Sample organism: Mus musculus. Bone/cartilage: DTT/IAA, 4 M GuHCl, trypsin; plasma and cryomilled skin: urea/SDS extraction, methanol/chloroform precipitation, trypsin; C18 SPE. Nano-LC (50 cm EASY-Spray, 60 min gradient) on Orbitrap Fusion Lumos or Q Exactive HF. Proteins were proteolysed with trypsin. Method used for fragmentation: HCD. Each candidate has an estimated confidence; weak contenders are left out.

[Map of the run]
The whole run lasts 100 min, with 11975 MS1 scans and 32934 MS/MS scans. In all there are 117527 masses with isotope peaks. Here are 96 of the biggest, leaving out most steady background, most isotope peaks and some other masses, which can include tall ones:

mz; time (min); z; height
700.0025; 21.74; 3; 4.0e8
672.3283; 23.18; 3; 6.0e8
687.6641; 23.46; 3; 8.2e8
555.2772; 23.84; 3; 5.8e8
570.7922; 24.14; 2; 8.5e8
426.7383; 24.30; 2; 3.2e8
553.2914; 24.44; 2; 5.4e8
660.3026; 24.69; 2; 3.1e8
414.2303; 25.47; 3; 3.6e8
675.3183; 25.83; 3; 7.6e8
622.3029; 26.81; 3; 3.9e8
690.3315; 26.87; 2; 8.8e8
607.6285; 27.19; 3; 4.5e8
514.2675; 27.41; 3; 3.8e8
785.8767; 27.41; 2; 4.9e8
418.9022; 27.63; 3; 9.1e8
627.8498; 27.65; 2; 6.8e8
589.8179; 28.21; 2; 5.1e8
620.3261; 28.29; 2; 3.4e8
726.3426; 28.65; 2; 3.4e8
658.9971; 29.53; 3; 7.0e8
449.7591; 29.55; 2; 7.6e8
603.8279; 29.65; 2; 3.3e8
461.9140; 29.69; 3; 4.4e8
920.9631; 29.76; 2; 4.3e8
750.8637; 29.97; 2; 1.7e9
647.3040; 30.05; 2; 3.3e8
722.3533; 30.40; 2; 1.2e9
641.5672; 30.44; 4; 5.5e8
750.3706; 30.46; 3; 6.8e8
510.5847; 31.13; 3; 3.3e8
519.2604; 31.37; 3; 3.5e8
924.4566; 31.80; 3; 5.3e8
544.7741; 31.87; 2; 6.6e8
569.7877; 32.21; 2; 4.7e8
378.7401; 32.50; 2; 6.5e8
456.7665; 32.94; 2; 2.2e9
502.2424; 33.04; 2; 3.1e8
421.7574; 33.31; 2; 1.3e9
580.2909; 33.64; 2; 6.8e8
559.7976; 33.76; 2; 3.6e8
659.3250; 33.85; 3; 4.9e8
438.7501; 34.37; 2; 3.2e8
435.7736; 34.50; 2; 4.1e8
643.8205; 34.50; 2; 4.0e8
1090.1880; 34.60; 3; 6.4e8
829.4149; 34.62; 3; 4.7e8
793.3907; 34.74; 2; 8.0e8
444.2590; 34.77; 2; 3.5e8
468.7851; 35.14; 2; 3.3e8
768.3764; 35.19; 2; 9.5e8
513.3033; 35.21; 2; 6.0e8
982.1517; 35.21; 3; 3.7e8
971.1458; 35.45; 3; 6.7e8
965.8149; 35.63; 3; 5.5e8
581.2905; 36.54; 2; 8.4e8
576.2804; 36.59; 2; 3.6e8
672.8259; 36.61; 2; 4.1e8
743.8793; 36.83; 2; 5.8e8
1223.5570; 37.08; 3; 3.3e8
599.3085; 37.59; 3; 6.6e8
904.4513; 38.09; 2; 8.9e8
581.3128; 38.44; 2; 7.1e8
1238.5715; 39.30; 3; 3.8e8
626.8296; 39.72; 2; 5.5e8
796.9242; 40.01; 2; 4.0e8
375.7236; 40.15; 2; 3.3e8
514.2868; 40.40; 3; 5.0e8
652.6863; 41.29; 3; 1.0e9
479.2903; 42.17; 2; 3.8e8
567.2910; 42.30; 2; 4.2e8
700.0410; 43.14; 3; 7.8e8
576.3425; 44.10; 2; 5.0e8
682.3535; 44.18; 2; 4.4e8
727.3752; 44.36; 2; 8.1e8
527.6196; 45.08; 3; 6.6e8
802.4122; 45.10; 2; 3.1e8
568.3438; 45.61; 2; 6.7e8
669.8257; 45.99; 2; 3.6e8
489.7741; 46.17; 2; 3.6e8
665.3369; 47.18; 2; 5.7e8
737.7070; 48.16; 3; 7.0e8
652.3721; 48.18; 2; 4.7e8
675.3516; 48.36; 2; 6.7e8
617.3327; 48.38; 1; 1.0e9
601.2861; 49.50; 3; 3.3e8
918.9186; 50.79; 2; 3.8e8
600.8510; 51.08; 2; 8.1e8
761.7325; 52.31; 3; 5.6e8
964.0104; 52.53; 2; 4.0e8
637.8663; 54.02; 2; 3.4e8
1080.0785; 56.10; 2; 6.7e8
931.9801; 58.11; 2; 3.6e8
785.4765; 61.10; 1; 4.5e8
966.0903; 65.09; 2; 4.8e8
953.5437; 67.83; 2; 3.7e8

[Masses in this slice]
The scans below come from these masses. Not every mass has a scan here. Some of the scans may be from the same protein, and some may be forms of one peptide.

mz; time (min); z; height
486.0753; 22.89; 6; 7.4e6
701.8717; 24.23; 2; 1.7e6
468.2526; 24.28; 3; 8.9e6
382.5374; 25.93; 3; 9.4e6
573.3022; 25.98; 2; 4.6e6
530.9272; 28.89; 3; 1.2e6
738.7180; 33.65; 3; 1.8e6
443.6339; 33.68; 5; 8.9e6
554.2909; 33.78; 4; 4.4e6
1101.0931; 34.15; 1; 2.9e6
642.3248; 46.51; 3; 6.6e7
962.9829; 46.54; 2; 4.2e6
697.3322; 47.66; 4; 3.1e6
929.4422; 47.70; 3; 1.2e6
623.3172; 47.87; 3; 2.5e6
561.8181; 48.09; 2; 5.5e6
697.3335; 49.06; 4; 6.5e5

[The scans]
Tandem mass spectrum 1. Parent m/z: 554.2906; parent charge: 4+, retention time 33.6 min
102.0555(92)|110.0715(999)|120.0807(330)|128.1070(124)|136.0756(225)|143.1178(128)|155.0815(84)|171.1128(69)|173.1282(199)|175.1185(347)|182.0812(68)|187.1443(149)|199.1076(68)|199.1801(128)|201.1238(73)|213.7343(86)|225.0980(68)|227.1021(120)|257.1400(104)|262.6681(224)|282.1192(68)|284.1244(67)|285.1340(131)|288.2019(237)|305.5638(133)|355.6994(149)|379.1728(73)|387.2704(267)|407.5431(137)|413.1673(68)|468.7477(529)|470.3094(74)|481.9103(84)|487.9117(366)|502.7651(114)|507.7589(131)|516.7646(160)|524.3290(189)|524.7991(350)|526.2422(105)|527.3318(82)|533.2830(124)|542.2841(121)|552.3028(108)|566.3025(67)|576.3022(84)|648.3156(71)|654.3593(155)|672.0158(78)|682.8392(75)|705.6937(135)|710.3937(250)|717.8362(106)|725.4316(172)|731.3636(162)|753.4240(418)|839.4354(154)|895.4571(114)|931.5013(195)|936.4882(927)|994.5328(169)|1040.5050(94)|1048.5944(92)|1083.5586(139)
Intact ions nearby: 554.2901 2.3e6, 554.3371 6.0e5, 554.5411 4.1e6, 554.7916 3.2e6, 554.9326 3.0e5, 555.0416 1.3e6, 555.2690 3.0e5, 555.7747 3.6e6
Peaks accounted for: y1+ at 175.1185, y2+ at 288.2019, y3+ at 387.2704, y4+ at 524.3290, y4++ at 262.6681, y6+ at 710.3937, y6++ at 355.6994, y7+ at 839.4354, y8+ at 936.4882, y8++ at 468.7477, y9+ at 1083.5586, y9++ at 542.2841, y10+++ at 407.5431, y12++ at 682.8392, y13++ at 731.3636, y13+++ at 487.9117, y18+++ at 672.0158, y19+++ at 705.6937, b2+ at 201.1238, b4+ at 470.3094, b5+ at 527.3318, b7+ at 753.4240, b10+ at 994.5328, b11++ at 566.3025, a2+ at 173.1282, a7+ at 725.4316, int(GP) at 155.0815, int(PE-CO) at 199.1076, int(SH) at 225.0980, int(PE) at 227.1021, int(HF-CO) at 257.1400, int(GSH) at 282.1192, int(GPE) at 284.1244, int(HF) at 285.1340, int(PGSH) at 379.1728, int(PEGE) at 413.1673, int(PGSHF) at 526.2422, Imm-E at 102.0555, Imm-H at 110.0715, Imm-F at 120.0807
Candidate: VTLRGPEPGSHFPEGEHVIR
Posterior probability: 99%
Protein: Sushi repeat-containing protein SRPX2 (Srpx2, Q8R054)

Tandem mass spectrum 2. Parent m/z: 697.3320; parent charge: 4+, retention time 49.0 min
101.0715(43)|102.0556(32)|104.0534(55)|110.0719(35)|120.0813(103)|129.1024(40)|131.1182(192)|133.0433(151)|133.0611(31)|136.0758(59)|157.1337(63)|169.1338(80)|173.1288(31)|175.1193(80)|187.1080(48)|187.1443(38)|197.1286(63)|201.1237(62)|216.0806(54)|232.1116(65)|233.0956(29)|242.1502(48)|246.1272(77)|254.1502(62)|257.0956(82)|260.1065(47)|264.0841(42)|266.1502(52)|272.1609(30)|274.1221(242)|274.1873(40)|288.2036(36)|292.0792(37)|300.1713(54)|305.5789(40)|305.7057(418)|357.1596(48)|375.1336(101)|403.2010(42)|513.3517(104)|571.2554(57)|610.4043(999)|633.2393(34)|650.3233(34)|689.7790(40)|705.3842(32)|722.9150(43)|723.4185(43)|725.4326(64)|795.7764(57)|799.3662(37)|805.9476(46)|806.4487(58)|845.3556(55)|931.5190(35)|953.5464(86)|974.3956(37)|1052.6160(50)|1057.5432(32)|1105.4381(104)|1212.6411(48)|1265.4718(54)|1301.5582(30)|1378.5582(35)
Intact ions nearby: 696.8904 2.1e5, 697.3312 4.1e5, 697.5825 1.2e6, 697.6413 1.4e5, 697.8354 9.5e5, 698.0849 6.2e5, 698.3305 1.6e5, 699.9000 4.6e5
Peaks accounted for: y1+ at 175.1193, y2+ at 288.2036, y4+ at 513.3517, y5+ at 610.4043, y5++ at 305.7057, y6+ at 725.4326, y8+ at 953.5464, y9+ at 1052.6160, y10+ at 1212.6411, b2+ at 274.1221, b12+ at 1378.5582, b12++ at 689.7790, a2+ at 246.1272, int(PV-CO) at 169.1338, int(PV) at 197.1286, int(VC[Carbamidomethyl]-CO) at 232.1116, int(VC[Carbamidomethyl]) at 260.1065, int(C[Carbamidomethyl]M-CO) at 264.0841, int(C[Carbamidomethyl]M) at 292.0792, int(PVC[Carbamidomethyl]) at 357.1596, int(C[Carbamidomethyl]VD) at 375.1336, int(PVC[Carbamidomethyl]VD) at 571.2554, Imm-E at 102.0556, Imm-M at 104.0534, Imm-C(cam) at 133.0433
Candidate: IC[Carbamidomethyl]MEDGRWSGGEPVC[Carbamidomethyl]VDIDPPKIR
Posterior probability: 90%
Protein: Sushi repeat-containing protein SRPX2 (Srpx2, Q8R054)

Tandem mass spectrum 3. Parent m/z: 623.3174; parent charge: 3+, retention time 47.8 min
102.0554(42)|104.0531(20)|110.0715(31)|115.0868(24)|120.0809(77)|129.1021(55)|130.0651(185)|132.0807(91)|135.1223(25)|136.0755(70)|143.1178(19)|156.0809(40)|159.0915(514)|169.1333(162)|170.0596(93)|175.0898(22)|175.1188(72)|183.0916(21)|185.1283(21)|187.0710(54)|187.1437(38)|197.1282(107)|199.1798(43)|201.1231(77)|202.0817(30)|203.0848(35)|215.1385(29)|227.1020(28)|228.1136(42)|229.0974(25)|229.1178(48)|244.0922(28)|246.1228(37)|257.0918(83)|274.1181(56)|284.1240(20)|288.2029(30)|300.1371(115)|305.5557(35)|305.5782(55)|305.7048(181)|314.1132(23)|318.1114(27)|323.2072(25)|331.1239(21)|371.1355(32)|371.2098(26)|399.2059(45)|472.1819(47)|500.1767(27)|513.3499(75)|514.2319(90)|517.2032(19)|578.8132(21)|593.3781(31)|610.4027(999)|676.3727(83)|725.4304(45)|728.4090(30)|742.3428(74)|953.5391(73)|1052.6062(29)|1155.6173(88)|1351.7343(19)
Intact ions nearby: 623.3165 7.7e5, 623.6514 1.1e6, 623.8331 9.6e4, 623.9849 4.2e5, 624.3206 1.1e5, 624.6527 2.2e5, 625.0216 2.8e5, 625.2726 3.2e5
Relative to scan 2, the neutral mass is about 918.37 Da lighter. Shared peaks include that scan's y1+, y2+, y4+, y5+, y5++, y6+, y8+ and y9+.
Peaks accounted for: y1+ at 175.1188, y2+ at 288.2029, y4+ at 513.3499, y5+ at 610.4027, y5++ at 305.7048, y6+ at 725.4304, y8+ at 953.5391, y9+ at 1052.6062, y10+ at 1155.6173, y12+ at 1351.7343, y12++ at 676.3727, b2+ at 274.1181, b5+ at 517.2032, y5-NH3+ at 593.3781, a2+ at 246.1228, int(PV-CO) at 169.1333, int(VC-CO) at 175.0898, int(GE) at 187.0710, int(PV) at 197.1282, int(DI-CO) at 201.1231, int(SGG) at 202.0817, int(VC) at 203.0848, int(EP) at 227.1020, int(DI) at 229.1178, int(GGE) at 244.0922, int(GEP) at 284.1240, int(PVC) at 300.1371, int(CVD) at 318.1114, int(PPK) at 323.2072, int(SGGE) at 331.1239, int(PVCV) at 399.2059, int(PVCVD) at 514.2319, Imm-E at 102.0554, Imm-W at 159.0915
Candidate: WSGGEPVCVDIDPPKIR
Posterior probability: 99%
Protein: Sushi repeat-containing protein SRPX2 (Srpx2, Q8R054)

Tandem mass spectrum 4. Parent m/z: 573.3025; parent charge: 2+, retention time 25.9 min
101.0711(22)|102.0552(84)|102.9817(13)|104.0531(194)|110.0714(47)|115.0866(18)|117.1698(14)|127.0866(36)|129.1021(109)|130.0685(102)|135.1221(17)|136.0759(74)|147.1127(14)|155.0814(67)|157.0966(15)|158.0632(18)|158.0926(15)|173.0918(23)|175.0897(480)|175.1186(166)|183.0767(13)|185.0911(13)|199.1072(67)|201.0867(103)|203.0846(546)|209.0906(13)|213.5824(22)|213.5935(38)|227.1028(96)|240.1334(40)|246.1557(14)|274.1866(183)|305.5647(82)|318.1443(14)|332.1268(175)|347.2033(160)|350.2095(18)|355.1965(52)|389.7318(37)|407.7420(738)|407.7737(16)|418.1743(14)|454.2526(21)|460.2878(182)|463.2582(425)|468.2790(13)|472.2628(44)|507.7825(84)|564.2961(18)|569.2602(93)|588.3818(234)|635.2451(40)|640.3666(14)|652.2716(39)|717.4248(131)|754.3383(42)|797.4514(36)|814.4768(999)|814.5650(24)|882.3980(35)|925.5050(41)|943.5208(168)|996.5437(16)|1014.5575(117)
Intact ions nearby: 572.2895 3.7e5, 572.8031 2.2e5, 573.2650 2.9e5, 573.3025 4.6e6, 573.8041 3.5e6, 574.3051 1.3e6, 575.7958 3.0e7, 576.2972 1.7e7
Peaks accounted for: y1+ at 175.1186, y2+ at 246.1557, y3+ at 347.2033, y4+ at 460.2878, y5+ at 588.3818, y6+ at 717.4248, y7+ at 814.4768, y7++ at 407.7420, y8+ at 943.5208, y8++ at 472.2628, y9+ at 1014.5575, y9++ at 507.7825, b2+ at 203.0846, b3+ at 332.1268, y1-NH3+ at 158.0926, y6-H2O++ at 350.2095, y7-NH3+ at 797.4514, y8-H2O+ at 925.5050, y8-H2O++ at 463.2582, y9-H2O+ at 996.5437, a2+ at 175.0897, p-H2O++ at 564.2961, int(TA-H2O) at 155.0814, int(TA) at 173.0918, int(AE-H2O) at 183.0767, int(EP-CO) at 199.1072, int(AE) at 201.0867, int(EP-H2O) at 209.0906, int(EP) at 227.1028, int(PEK) at 355.1965, int(PEKL) at 468.2790, int(PEKLTA) at 640.3666, Imm-E at 102.0552, Imm-M at 104.0531
Candidate: MAEPEKLTAR
Posterior probability: 99%
Protein: Sushi repeat-containing protein SRPX2 (Srpx2, Q8R054)

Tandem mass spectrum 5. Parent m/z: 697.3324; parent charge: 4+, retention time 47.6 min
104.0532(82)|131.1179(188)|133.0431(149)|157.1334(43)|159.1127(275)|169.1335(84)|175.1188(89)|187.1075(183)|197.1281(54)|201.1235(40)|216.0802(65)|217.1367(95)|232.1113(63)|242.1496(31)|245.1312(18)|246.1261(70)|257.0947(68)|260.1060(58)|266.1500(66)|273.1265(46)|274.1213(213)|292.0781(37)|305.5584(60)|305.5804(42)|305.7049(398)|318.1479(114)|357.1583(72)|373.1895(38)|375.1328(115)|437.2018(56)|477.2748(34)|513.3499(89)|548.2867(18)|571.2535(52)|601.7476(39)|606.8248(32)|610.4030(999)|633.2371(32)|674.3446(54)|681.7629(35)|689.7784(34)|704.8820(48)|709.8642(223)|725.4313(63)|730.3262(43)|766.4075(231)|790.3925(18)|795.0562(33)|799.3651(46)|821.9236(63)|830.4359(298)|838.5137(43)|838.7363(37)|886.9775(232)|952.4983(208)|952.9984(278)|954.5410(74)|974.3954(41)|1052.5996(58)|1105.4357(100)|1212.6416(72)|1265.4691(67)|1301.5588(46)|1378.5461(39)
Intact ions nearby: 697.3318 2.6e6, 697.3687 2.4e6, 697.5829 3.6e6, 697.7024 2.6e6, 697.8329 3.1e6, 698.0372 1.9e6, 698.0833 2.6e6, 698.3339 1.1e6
Same precursor as scan 2. The peaks in common include scan 2's b12++, y1+, y4+, y5+, y5++, y6+, y9+ and y10+.
Peaks accounted for: y1+ at 175.1188, y4+ at 513.3499, y5+ at 610.4030, y5++ at 305.7049, y6+ at 725.4313, y7+ at 838.5137, y8++ at 477.2748, y9+ at 1052.5996, y10+ at 1212.6416, y10++ at 606.8248, y12++ at 704.8820, b2+ at 274.1213, b12+ at 1378.5461, b12++ at 689.7784, a2+ at 246.1261, int(PVC[Carbamidomethyl]) at 357.1583, int(C[Carbamidomethyl]VD) at 375.1328, int(PVC[Carbamidomethyl]VD) at 571.2535, Imm-M at 104.0532, Imm-C(cam) at 133.0431
Candidate: IC[Carbamidomethyl]MEDGRWSGGEPVC[Carbamidomethyl]VDIDPPKIR
Posterior probability: 90%
Protein: Sushi repeat-containing protein SRPX2 (Srpx2, Q8R054)

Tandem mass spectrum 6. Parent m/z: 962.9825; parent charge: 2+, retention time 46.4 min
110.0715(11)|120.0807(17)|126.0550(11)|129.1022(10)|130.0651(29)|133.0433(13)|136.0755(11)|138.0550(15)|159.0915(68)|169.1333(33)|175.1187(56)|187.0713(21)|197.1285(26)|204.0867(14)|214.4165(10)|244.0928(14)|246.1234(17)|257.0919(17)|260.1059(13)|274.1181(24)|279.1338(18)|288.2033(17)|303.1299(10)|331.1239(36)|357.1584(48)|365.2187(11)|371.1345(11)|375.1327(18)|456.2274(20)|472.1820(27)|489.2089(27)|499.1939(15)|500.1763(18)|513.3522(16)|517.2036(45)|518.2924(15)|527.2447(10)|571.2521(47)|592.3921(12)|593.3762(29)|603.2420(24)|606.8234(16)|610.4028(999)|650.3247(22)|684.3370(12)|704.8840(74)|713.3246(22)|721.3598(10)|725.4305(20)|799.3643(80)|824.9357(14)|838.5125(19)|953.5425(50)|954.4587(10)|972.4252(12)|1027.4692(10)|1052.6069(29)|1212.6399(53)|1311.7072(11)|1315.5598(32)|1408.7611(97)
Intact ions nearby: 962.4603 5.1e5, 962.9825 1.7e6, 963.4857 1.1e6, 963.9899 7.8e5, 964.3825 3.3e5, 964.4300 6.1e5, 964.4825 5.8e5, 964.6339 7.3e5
Compared with scan 3, the neutral mass is about 57.02 Da heavier. Recurring here: that scan's b5+, y1+, y2+, y4+, y5+, y6+, y8+ and y9+. Moved by the same mass, divided by the ion's charge: scan 3's y10+ to 1212.6399, y12+ to 1408.7611, y12++ to 704.8840.
Peaks accounted for: y1+ at 175.1187, y2+ at 288.2033, y4+ at 513.3522, y5+ at 610.4028, y6+ at 725.4305, y7+ at 838.5125, y8+ at 953.5425, y9+ at 1052.6069, y10+ at 1212.6399, y10++ at 606.8234, y11+ at 1311.7072, y12+ at 1408.7611, y12++ at 704.8840, b2+ at 274.1181, b5+ at 517.2036, b7+ at 713.3246, b9+ at 972.4252, b12+ at 1315.5598, y5-NH3+ at 593.3762, y9-NH3++ at 518.2924, b5-H2O+ at 499.1939, a2+ at 246.1234, a5+ at 489.2089, int(PV-CO) at 169.1333, int(GE) at 187.0713, int(PV) at 197.1285, int(GGE) at 244.0928, int(VC[Carbamidomethyl]) at 260.1059, int(SGGE) at 331.1239, int(PVC[Carbamidomethyl]) at 357.1584, int(C[Carbamidomethyl]VD) at 375.1327, int(PVC[Carbamidomethyl]V) at 456.2274, int(PVC[Carbamidomethyl]VD) at 571.2521, int(PVC[Carbamidomethyl]VDI) at 684.3370, Imm-C(cam) at 133.0433, Imm-W at 159.0915
Candidate: WSGGEPVC[Carbamidomethyl]VDIDPPKIR
Posterior probability: 99%
Protein: Sushi repeat-containing protein SRPX2 (Srpx2, Q8R054)

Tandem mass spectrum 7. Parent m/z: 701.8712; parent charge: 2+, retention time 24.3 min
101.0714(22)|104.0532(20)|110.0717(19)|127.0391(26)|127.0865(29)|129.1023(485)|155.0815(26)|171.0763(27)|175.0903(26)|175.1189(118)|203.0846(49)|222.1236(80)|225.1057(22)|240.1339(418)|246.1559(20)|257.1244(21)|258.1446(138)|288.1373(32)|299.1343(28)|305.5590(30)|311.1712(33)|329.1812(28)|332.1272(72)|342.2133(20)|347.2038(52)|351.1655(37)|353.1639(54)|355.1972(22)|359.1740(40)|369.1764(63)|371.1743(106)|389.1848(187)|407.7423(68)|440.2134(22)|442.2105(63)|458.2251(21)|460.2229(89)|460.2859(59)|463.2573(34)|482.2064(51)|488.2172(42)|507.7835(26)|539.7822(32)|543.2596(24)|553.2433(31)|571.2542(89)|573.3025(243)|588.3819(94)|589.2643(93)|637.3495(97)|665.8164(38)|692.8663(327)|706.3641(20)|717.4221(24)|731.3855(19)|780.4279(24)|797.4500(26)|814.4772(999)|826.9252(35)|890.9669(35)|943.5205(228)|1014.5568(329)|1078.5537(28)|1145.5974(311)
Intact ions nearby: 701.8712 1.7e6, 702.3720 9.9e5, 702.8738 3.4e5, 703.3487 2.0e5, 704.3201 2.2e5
Compared with scan 4, this peptide measures about 257.14 Da heavier. Shared peaks include that scan's y4+, y5+, y6+, y7+, y7++, y8+, y9+ and y9++. Moved by the same mass: that scan's b2+ to 460.2229 (b4+ here), b3+ to 589.2643 (b5+ here).
Peaks accounted for: y1+ at 175.1189, y2+ at 246.1559, y3+ at 347.2038, y4+ at 460.2859, y5+ at 588.3819, y6+ at 717.4221, y7+ at 814.4772, y7++ at 407.7423, y8+ at 943.5205, y9+ at 1014.5568, y9++ at 507.7835, y10+ at 1145.5974, y10++ at 573.3025, y11++ at 637.3495, b2+ at 258.1446, b3+ at 389.1848, b4+ at 460.2229, b5+ at 589.2643, y7-NH3+ at 797.4500, y8-H2O++ at 463.2573, b2-H2O+ at 240.1339, b3-H2O+ at 371.1743, b4-H2O+ at 442.2105, b5-H2O+ at 571.2542, p-H2O++ at 692.8663, int(MA-CO) at 175.0903, int(MA) at 203.0846, int(MAE) at 332.1272, int(PEK) at 355.1972, Imm-M at 104.0532
Candidate: EKMAEPEKLTAR
Posterior probability: 99%
Protein: Sushi repeat-containing protein SRPX2 (Srpx2, Q8R054)

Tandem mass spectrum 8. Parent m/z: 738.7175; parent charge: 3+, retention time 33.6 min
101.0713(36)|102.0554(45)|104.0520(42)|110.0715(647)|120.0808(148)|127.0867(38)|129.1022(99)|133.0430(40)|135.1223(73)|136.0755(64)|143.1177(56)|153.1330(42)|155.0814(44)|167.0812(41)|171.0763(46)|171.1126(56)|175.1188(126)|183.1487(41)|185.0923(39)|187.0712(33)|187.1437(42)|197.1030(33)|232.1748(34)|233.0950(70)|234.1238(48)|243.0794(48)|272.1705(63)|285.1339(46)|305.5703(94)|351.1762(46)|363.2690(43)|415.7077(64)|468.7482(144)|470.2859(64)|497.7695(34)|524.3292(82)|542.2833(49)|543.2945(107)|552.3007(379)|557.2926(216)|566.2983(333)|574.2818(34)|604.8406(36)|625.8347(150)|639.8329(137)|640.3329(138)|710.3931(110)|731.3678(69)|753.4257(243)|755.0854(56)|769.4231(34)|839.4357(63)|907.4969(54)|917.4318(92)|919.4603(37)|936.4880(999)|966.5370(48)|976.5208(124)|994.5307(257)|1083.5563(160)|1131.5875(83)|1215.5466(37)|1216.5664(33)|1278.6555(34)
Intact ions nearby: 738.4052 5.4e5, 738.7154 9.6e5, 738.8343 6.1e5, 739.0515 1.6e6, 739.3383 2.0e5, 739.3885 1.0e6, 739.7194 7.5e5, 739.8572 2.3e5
Same neutral mass as scan 1, in a different charge state and at about the same time. The peaks in common include that scan's y4+, y6+, y7+, y8+, y8++, y9+, y9++ and y13++.
Peaks accounted for: y1+ at 175.1188, y4+ at 524.3292, y6+ at 710.3931, y7+ at 839.4357, y8+ at 936.4880, y8++ at 468.7482, y9+ at 1083.5563, y9++ at 542.2833, y13++ at 731.3678, b7+ at 753.4257, b9+ at 907.4969, b10+ at 994.5307, b10++ at 497.7695, b11+ at 1131.5875, b11++ at 566.2983, b12+ at 1278.6555, b12++ at 639.8329, y8-NH3+ at 919.4603, b10-H2O+ at 976.5208, b11-H2O++ at 557.2926, a10+ at 966.5370, int(GP-CO) at 127.0867, int(GP) at 155.0814, int(EG) at 187.0712, int(HF) at 285.1339, Imm-E at 102.0554, Imm-H at 110.0715, Imm-F at 120.0808, b12++ isotope at 640.3329
Candidate: VTLRGPEPGSHFPEGEHVIR
Posterior probability: 90%
Protein: Sushi repeat-containing protein SRPX2 (Srpx2, Q8R054)

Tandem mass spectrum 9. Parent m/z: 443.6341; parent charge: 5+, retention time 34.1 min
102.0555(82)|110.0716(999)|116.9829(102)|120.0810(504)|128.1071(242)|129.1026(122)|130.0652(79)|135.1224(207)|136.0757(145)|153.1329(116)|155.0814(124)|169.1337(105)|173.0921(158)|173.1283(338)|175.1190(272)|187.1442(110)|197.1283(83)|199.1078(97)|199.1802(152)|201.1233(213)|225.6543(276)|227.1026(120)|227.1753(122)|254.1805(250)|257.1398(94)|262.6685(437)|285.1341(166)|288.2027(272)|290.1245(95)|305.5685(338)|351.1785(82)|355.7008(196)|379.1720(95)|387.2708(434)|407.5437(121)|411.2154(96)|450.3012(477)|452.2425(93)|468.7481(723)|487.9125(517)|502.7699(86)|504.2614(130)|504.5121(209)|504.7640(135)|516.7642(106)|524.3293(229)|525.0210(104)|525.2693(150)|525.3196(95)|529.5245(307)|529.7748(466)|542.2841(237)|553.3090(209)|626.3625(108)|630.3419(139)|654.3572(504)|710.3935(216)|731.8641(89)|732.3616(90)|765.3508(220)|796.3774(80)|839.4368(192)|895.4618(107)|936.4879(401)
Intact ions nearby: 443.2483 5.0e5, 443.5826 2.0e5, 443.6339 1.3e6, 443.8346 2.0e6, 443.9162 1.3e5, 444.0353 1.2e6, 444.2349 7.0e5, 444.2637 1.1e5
The same neutral mass as scan 1, at another charge and at about the same time. Recurring here: that scan's y6+, y6++, y7+, y8+, y8++, y9++, y10+++ and y13+++.
Peaks accounted for: y1+ at 175.1190, y2+ at 288.2027, y3+ at 387.2708, y4+ at 524.3293, y4++ at 262.6685, y6+ at 710.3935, y6++ at 355.7008, y7+ at 839.4368, y8+ at 936.4879, y8++ at 468.7481, y9++ at 542.2841, y10+++ at 407.5437, y13+++ at 487.9125, b2+ at 201.1233, y7-H2O++ at 411.2154, a2+ at 173.1283, int(GP) at 155.0814, int(PE-CO) at 199.1078, int(PE) at 227.1026, int(HF-CO) at 257.1398, int(HF) at 285.1341, int(PGSH) at 379.1720, Imm-E at 102.0555, Imm-H at 110.0716, Imm-F at 120.0810
Candidate: VTLRGPEPGSHFPEGEHVIR
Posterior probability: 99%
Protein: Sushi repeat-containing protein SRPX2 (Srpx2, Q8R054)

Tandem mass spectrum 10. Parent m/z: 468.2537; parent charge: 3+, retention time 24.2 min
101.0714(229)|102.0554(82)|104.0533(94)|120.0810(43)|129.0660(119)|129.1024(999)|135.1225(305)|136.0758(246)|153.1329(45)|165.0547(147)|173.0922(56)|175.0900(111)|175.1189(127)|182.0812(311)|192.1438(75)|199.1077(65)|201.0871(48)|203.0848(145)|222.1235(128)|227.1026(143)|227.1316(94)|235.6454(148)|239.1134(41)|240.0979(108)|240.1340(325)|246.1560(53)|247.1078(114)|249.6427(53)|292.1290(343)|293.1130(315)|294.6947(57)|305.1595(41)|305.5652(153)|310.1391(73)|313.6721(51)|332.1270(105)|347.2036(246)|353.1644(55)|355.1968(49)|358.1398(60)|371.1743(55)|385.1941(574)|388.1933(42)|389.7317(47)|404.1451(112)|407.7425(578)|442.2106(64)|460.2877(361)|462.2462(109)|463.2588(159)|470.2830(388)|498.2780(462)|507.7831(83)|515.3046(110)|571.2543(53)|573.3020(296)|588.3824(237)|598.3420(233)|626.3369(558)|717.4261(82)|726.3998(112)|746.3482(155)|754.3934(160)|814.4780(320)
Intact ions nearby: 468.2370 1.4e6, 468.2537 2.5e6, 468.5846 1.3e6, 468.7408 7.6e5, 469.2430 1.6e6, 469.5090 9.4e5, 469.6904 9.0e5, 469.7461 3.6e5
The same neutral mass as scan 7, in a different charge state and at about the same time. The peaks in common include scan 7's y3+, y4+, y5+, y6+, y7+, y7++, y9++ and y10++.
Peaks accounted for: y1+ at 175.1189, y2+ at 246.1560, y3+ at 347.2036, y4+ at 460.2877, y5+ at 588.3824, y5++ at 294.6947, y6+ at 717.4261, y7+ at 814.4780, y7++ at 407.7425, y9++ at 507.7831, y10++ at 573.3020, y8-H2O++ at 463.2588, b2-H2O+ at 240.1340, b3-H2O+ at 371.1743, b4-H2O+ at 442.2106, b5-H2O+ at 571.2543, a1+ at 102.0554, p-H2O+++ at 462.2462, int(MAE) at 332.1270, int(PEK) at 355.1968, Imm-M at 104.0533
Candidate: EKMAEPEKLTAR
Posterior probability: 90%
Protein: Sushi repeat-containing protein SRPX2 (Srpx2, Q8R054)

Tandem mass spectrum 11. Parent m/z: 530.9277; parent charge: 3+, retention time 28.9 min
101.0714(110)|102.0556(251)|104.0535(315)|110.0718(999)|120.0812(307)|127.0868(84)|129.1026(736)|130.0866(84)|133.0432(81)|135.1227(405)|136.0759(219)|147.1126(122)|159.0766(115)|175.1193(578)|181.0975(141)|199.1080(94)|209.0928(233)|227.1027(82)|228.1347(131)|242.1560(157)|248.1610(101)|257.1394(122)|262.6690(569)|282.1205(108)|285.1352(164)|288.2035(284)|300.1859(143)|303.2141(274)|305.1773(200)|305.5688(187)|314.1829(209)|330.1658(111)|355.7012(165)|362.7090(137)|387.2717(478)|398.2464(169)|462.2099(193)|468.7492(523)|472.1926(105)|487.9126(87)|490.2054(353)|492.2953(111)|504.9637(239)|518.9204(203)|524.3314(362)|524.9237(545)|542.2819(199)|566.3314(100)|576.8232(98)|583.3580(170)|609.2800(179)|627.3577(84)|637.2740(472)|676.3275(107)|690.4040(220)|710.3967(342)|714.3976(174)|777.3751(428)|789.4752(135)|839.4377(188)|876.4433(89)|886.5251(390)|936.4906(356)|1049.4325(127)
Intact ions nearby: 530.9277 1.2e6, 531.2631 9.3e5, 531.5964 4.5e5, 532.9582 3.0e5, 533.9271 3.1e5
Against scan 8, this peptide measures about 623.37 Da lighter. Recurring here: scan 8's y1+, y4+, y6+, y7+, y8+, y8++ and y9++.
Peaks accounted for: y1+ at 175.1193, y2+ at 288.2035, y3+ at 387.2717, y4+ at 524.3314, y4++ at 262.6690, y6+ at 710.3967, y6++ at 355.7012, y7+ at 839.4377, y8+ at 936.4906, y8++ at 468.7492, y9++ at 542.2819, y13+++ at 487.9126, b2+ at 227.1027, b2-H2O+ at 209.0928, b5-H2O+ at 490.2054, b6-H2O+ at 637.2740, b10-H2O+ at 1049.4325, a1+ at 102.0556, a2+ at 199.1080, p-H2O+++ at 524.9237, int(HF-CO) at 257.1394, int(GSH) at 282.1205, int(HF) at 285.1352, Imm-H at 110.0718, Imm-F at 120.0812
Candidate: EPGSHFPEGEHVIR
Posterior probability: 99%
Protein: Sushi repeat-containing protein SRPX2 (Srpx2, Q8R054)

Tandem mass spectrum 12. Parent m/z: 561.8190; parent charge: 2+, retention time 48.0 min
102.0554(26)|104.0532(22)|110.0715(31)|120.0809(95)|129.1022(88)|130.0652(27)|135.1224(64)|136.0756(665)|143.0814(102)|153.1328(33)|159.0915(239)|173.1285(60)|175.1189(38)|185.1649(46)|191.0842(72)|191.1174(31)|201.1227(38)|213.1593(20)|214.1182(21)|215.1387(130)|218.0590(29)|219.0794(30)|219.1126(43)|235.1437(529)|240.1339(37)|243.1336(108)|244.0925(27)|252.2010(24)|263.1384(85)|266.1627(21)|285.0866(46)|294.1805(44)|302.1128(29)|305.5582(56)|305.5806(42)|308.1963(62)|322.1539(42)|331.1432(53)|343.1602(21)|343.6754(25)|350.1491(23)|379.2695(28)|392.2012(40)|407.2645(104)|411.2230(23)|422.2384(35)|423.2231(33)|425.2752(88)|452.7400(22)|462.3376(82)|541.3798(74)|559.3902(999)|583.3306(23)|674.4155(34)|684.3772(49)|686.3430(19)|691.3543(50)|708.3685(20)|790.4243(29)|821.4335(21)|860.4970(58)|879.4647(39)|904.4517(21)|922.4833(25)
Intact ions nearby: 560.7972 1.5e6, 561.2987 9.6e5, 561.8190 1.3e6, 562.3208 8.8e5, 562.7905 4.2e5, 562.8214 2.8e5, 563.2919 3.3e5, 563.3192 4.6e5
Peaks accounted for: y1+ at 153.1328, y2+ at 252.2010, y4+ at 462.3376, y5+ at 559.3902, y6+ at 674.4155, y7+ at 860.4970, b2+ at 263.1384, y1-H2O+ at 135.1224, y7-NH3++ at 422.2384, a2+ at 235.1437, int(LV-CO) at 185.1649, int(LV) at 213.1593, int(WD) at 302.1128, int(PPL) at 308.1963, int(YW-CO) at 322.1539, int(YW) at 350.1491, int(PPLV) at 407.2645, int(DPPL) at 423.2231, Imm-Y at 136.0756, Imm-W at 159.0915
Candidate: VYWDPPLVK[Label:13C(6)]
Posterior probability: 99%
Protein: Sushi repeat-containing protein SRPX2 (Srpx2, Q8R054)

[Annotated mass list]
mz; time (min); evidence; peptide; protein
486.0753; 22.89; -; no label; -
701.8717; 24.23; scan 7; EKMAEPEKLTAR; Srpx2
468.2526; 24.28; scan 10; EKMAEPEKLTAR; Srpx2
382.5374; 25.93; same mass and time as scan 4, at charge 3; MAEPEKLTAR; Srpx2
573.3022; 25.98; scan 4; MAEPEKLTAR; Srpx2
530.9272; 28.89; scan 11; EPGSHFPEGEHVIR; Srpx2
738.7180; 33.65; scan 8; VTLRGPEPGSHFPEGEHVIR; Srpx2
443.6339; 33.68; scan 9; VTLRGPEPGSHFPEGEHVIR; Srpx2
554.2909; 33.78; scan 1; VTLRGPEPGSHFPEGEHVIR; Srpx2
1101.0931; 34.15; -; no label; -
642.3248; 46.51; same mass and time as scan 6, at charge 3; WSGGEPVC[Carbamidomethyl]VDIDPPKIR; Srpx2
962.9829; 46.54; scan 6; WSGGEPVC[Carbamidomethyl]VDIDPPKIR; Srpx2
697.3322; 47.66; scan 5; IC[Carbamidomethyl]MEDGRWSGGEPVC[Carbamidomethyl]VDIDPPKIR; Srpx2
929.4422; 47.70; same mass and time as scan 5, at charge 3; IC[Carbamidomethyl]MEDGRWSGGEPVC[Carbamidomethyl]VDIDPPKIR; Srpx2
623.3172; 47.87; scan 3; WSGGEPVCVDIDPPKIR; Srpx2
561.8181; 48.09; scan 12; VYWDPPLVK[Label:13C(6)]; Srpx2
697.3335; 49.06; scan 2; IC[Carbamidomethyl]MEDGRWSGGEPVC[Carbamidomethyl]VDIDPPKIR; Srpx2

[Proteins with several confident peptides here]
- Scans 1, 2, 3, 4, 5, 6, 7, 8, 9, 10, 11 and 12: 7 peptides of Sushi repeat-containing protein SRPX2 (Srpx2, Q8R054). These scans cover residues 165-188, 194-214 and 224-243 of its 468 residues.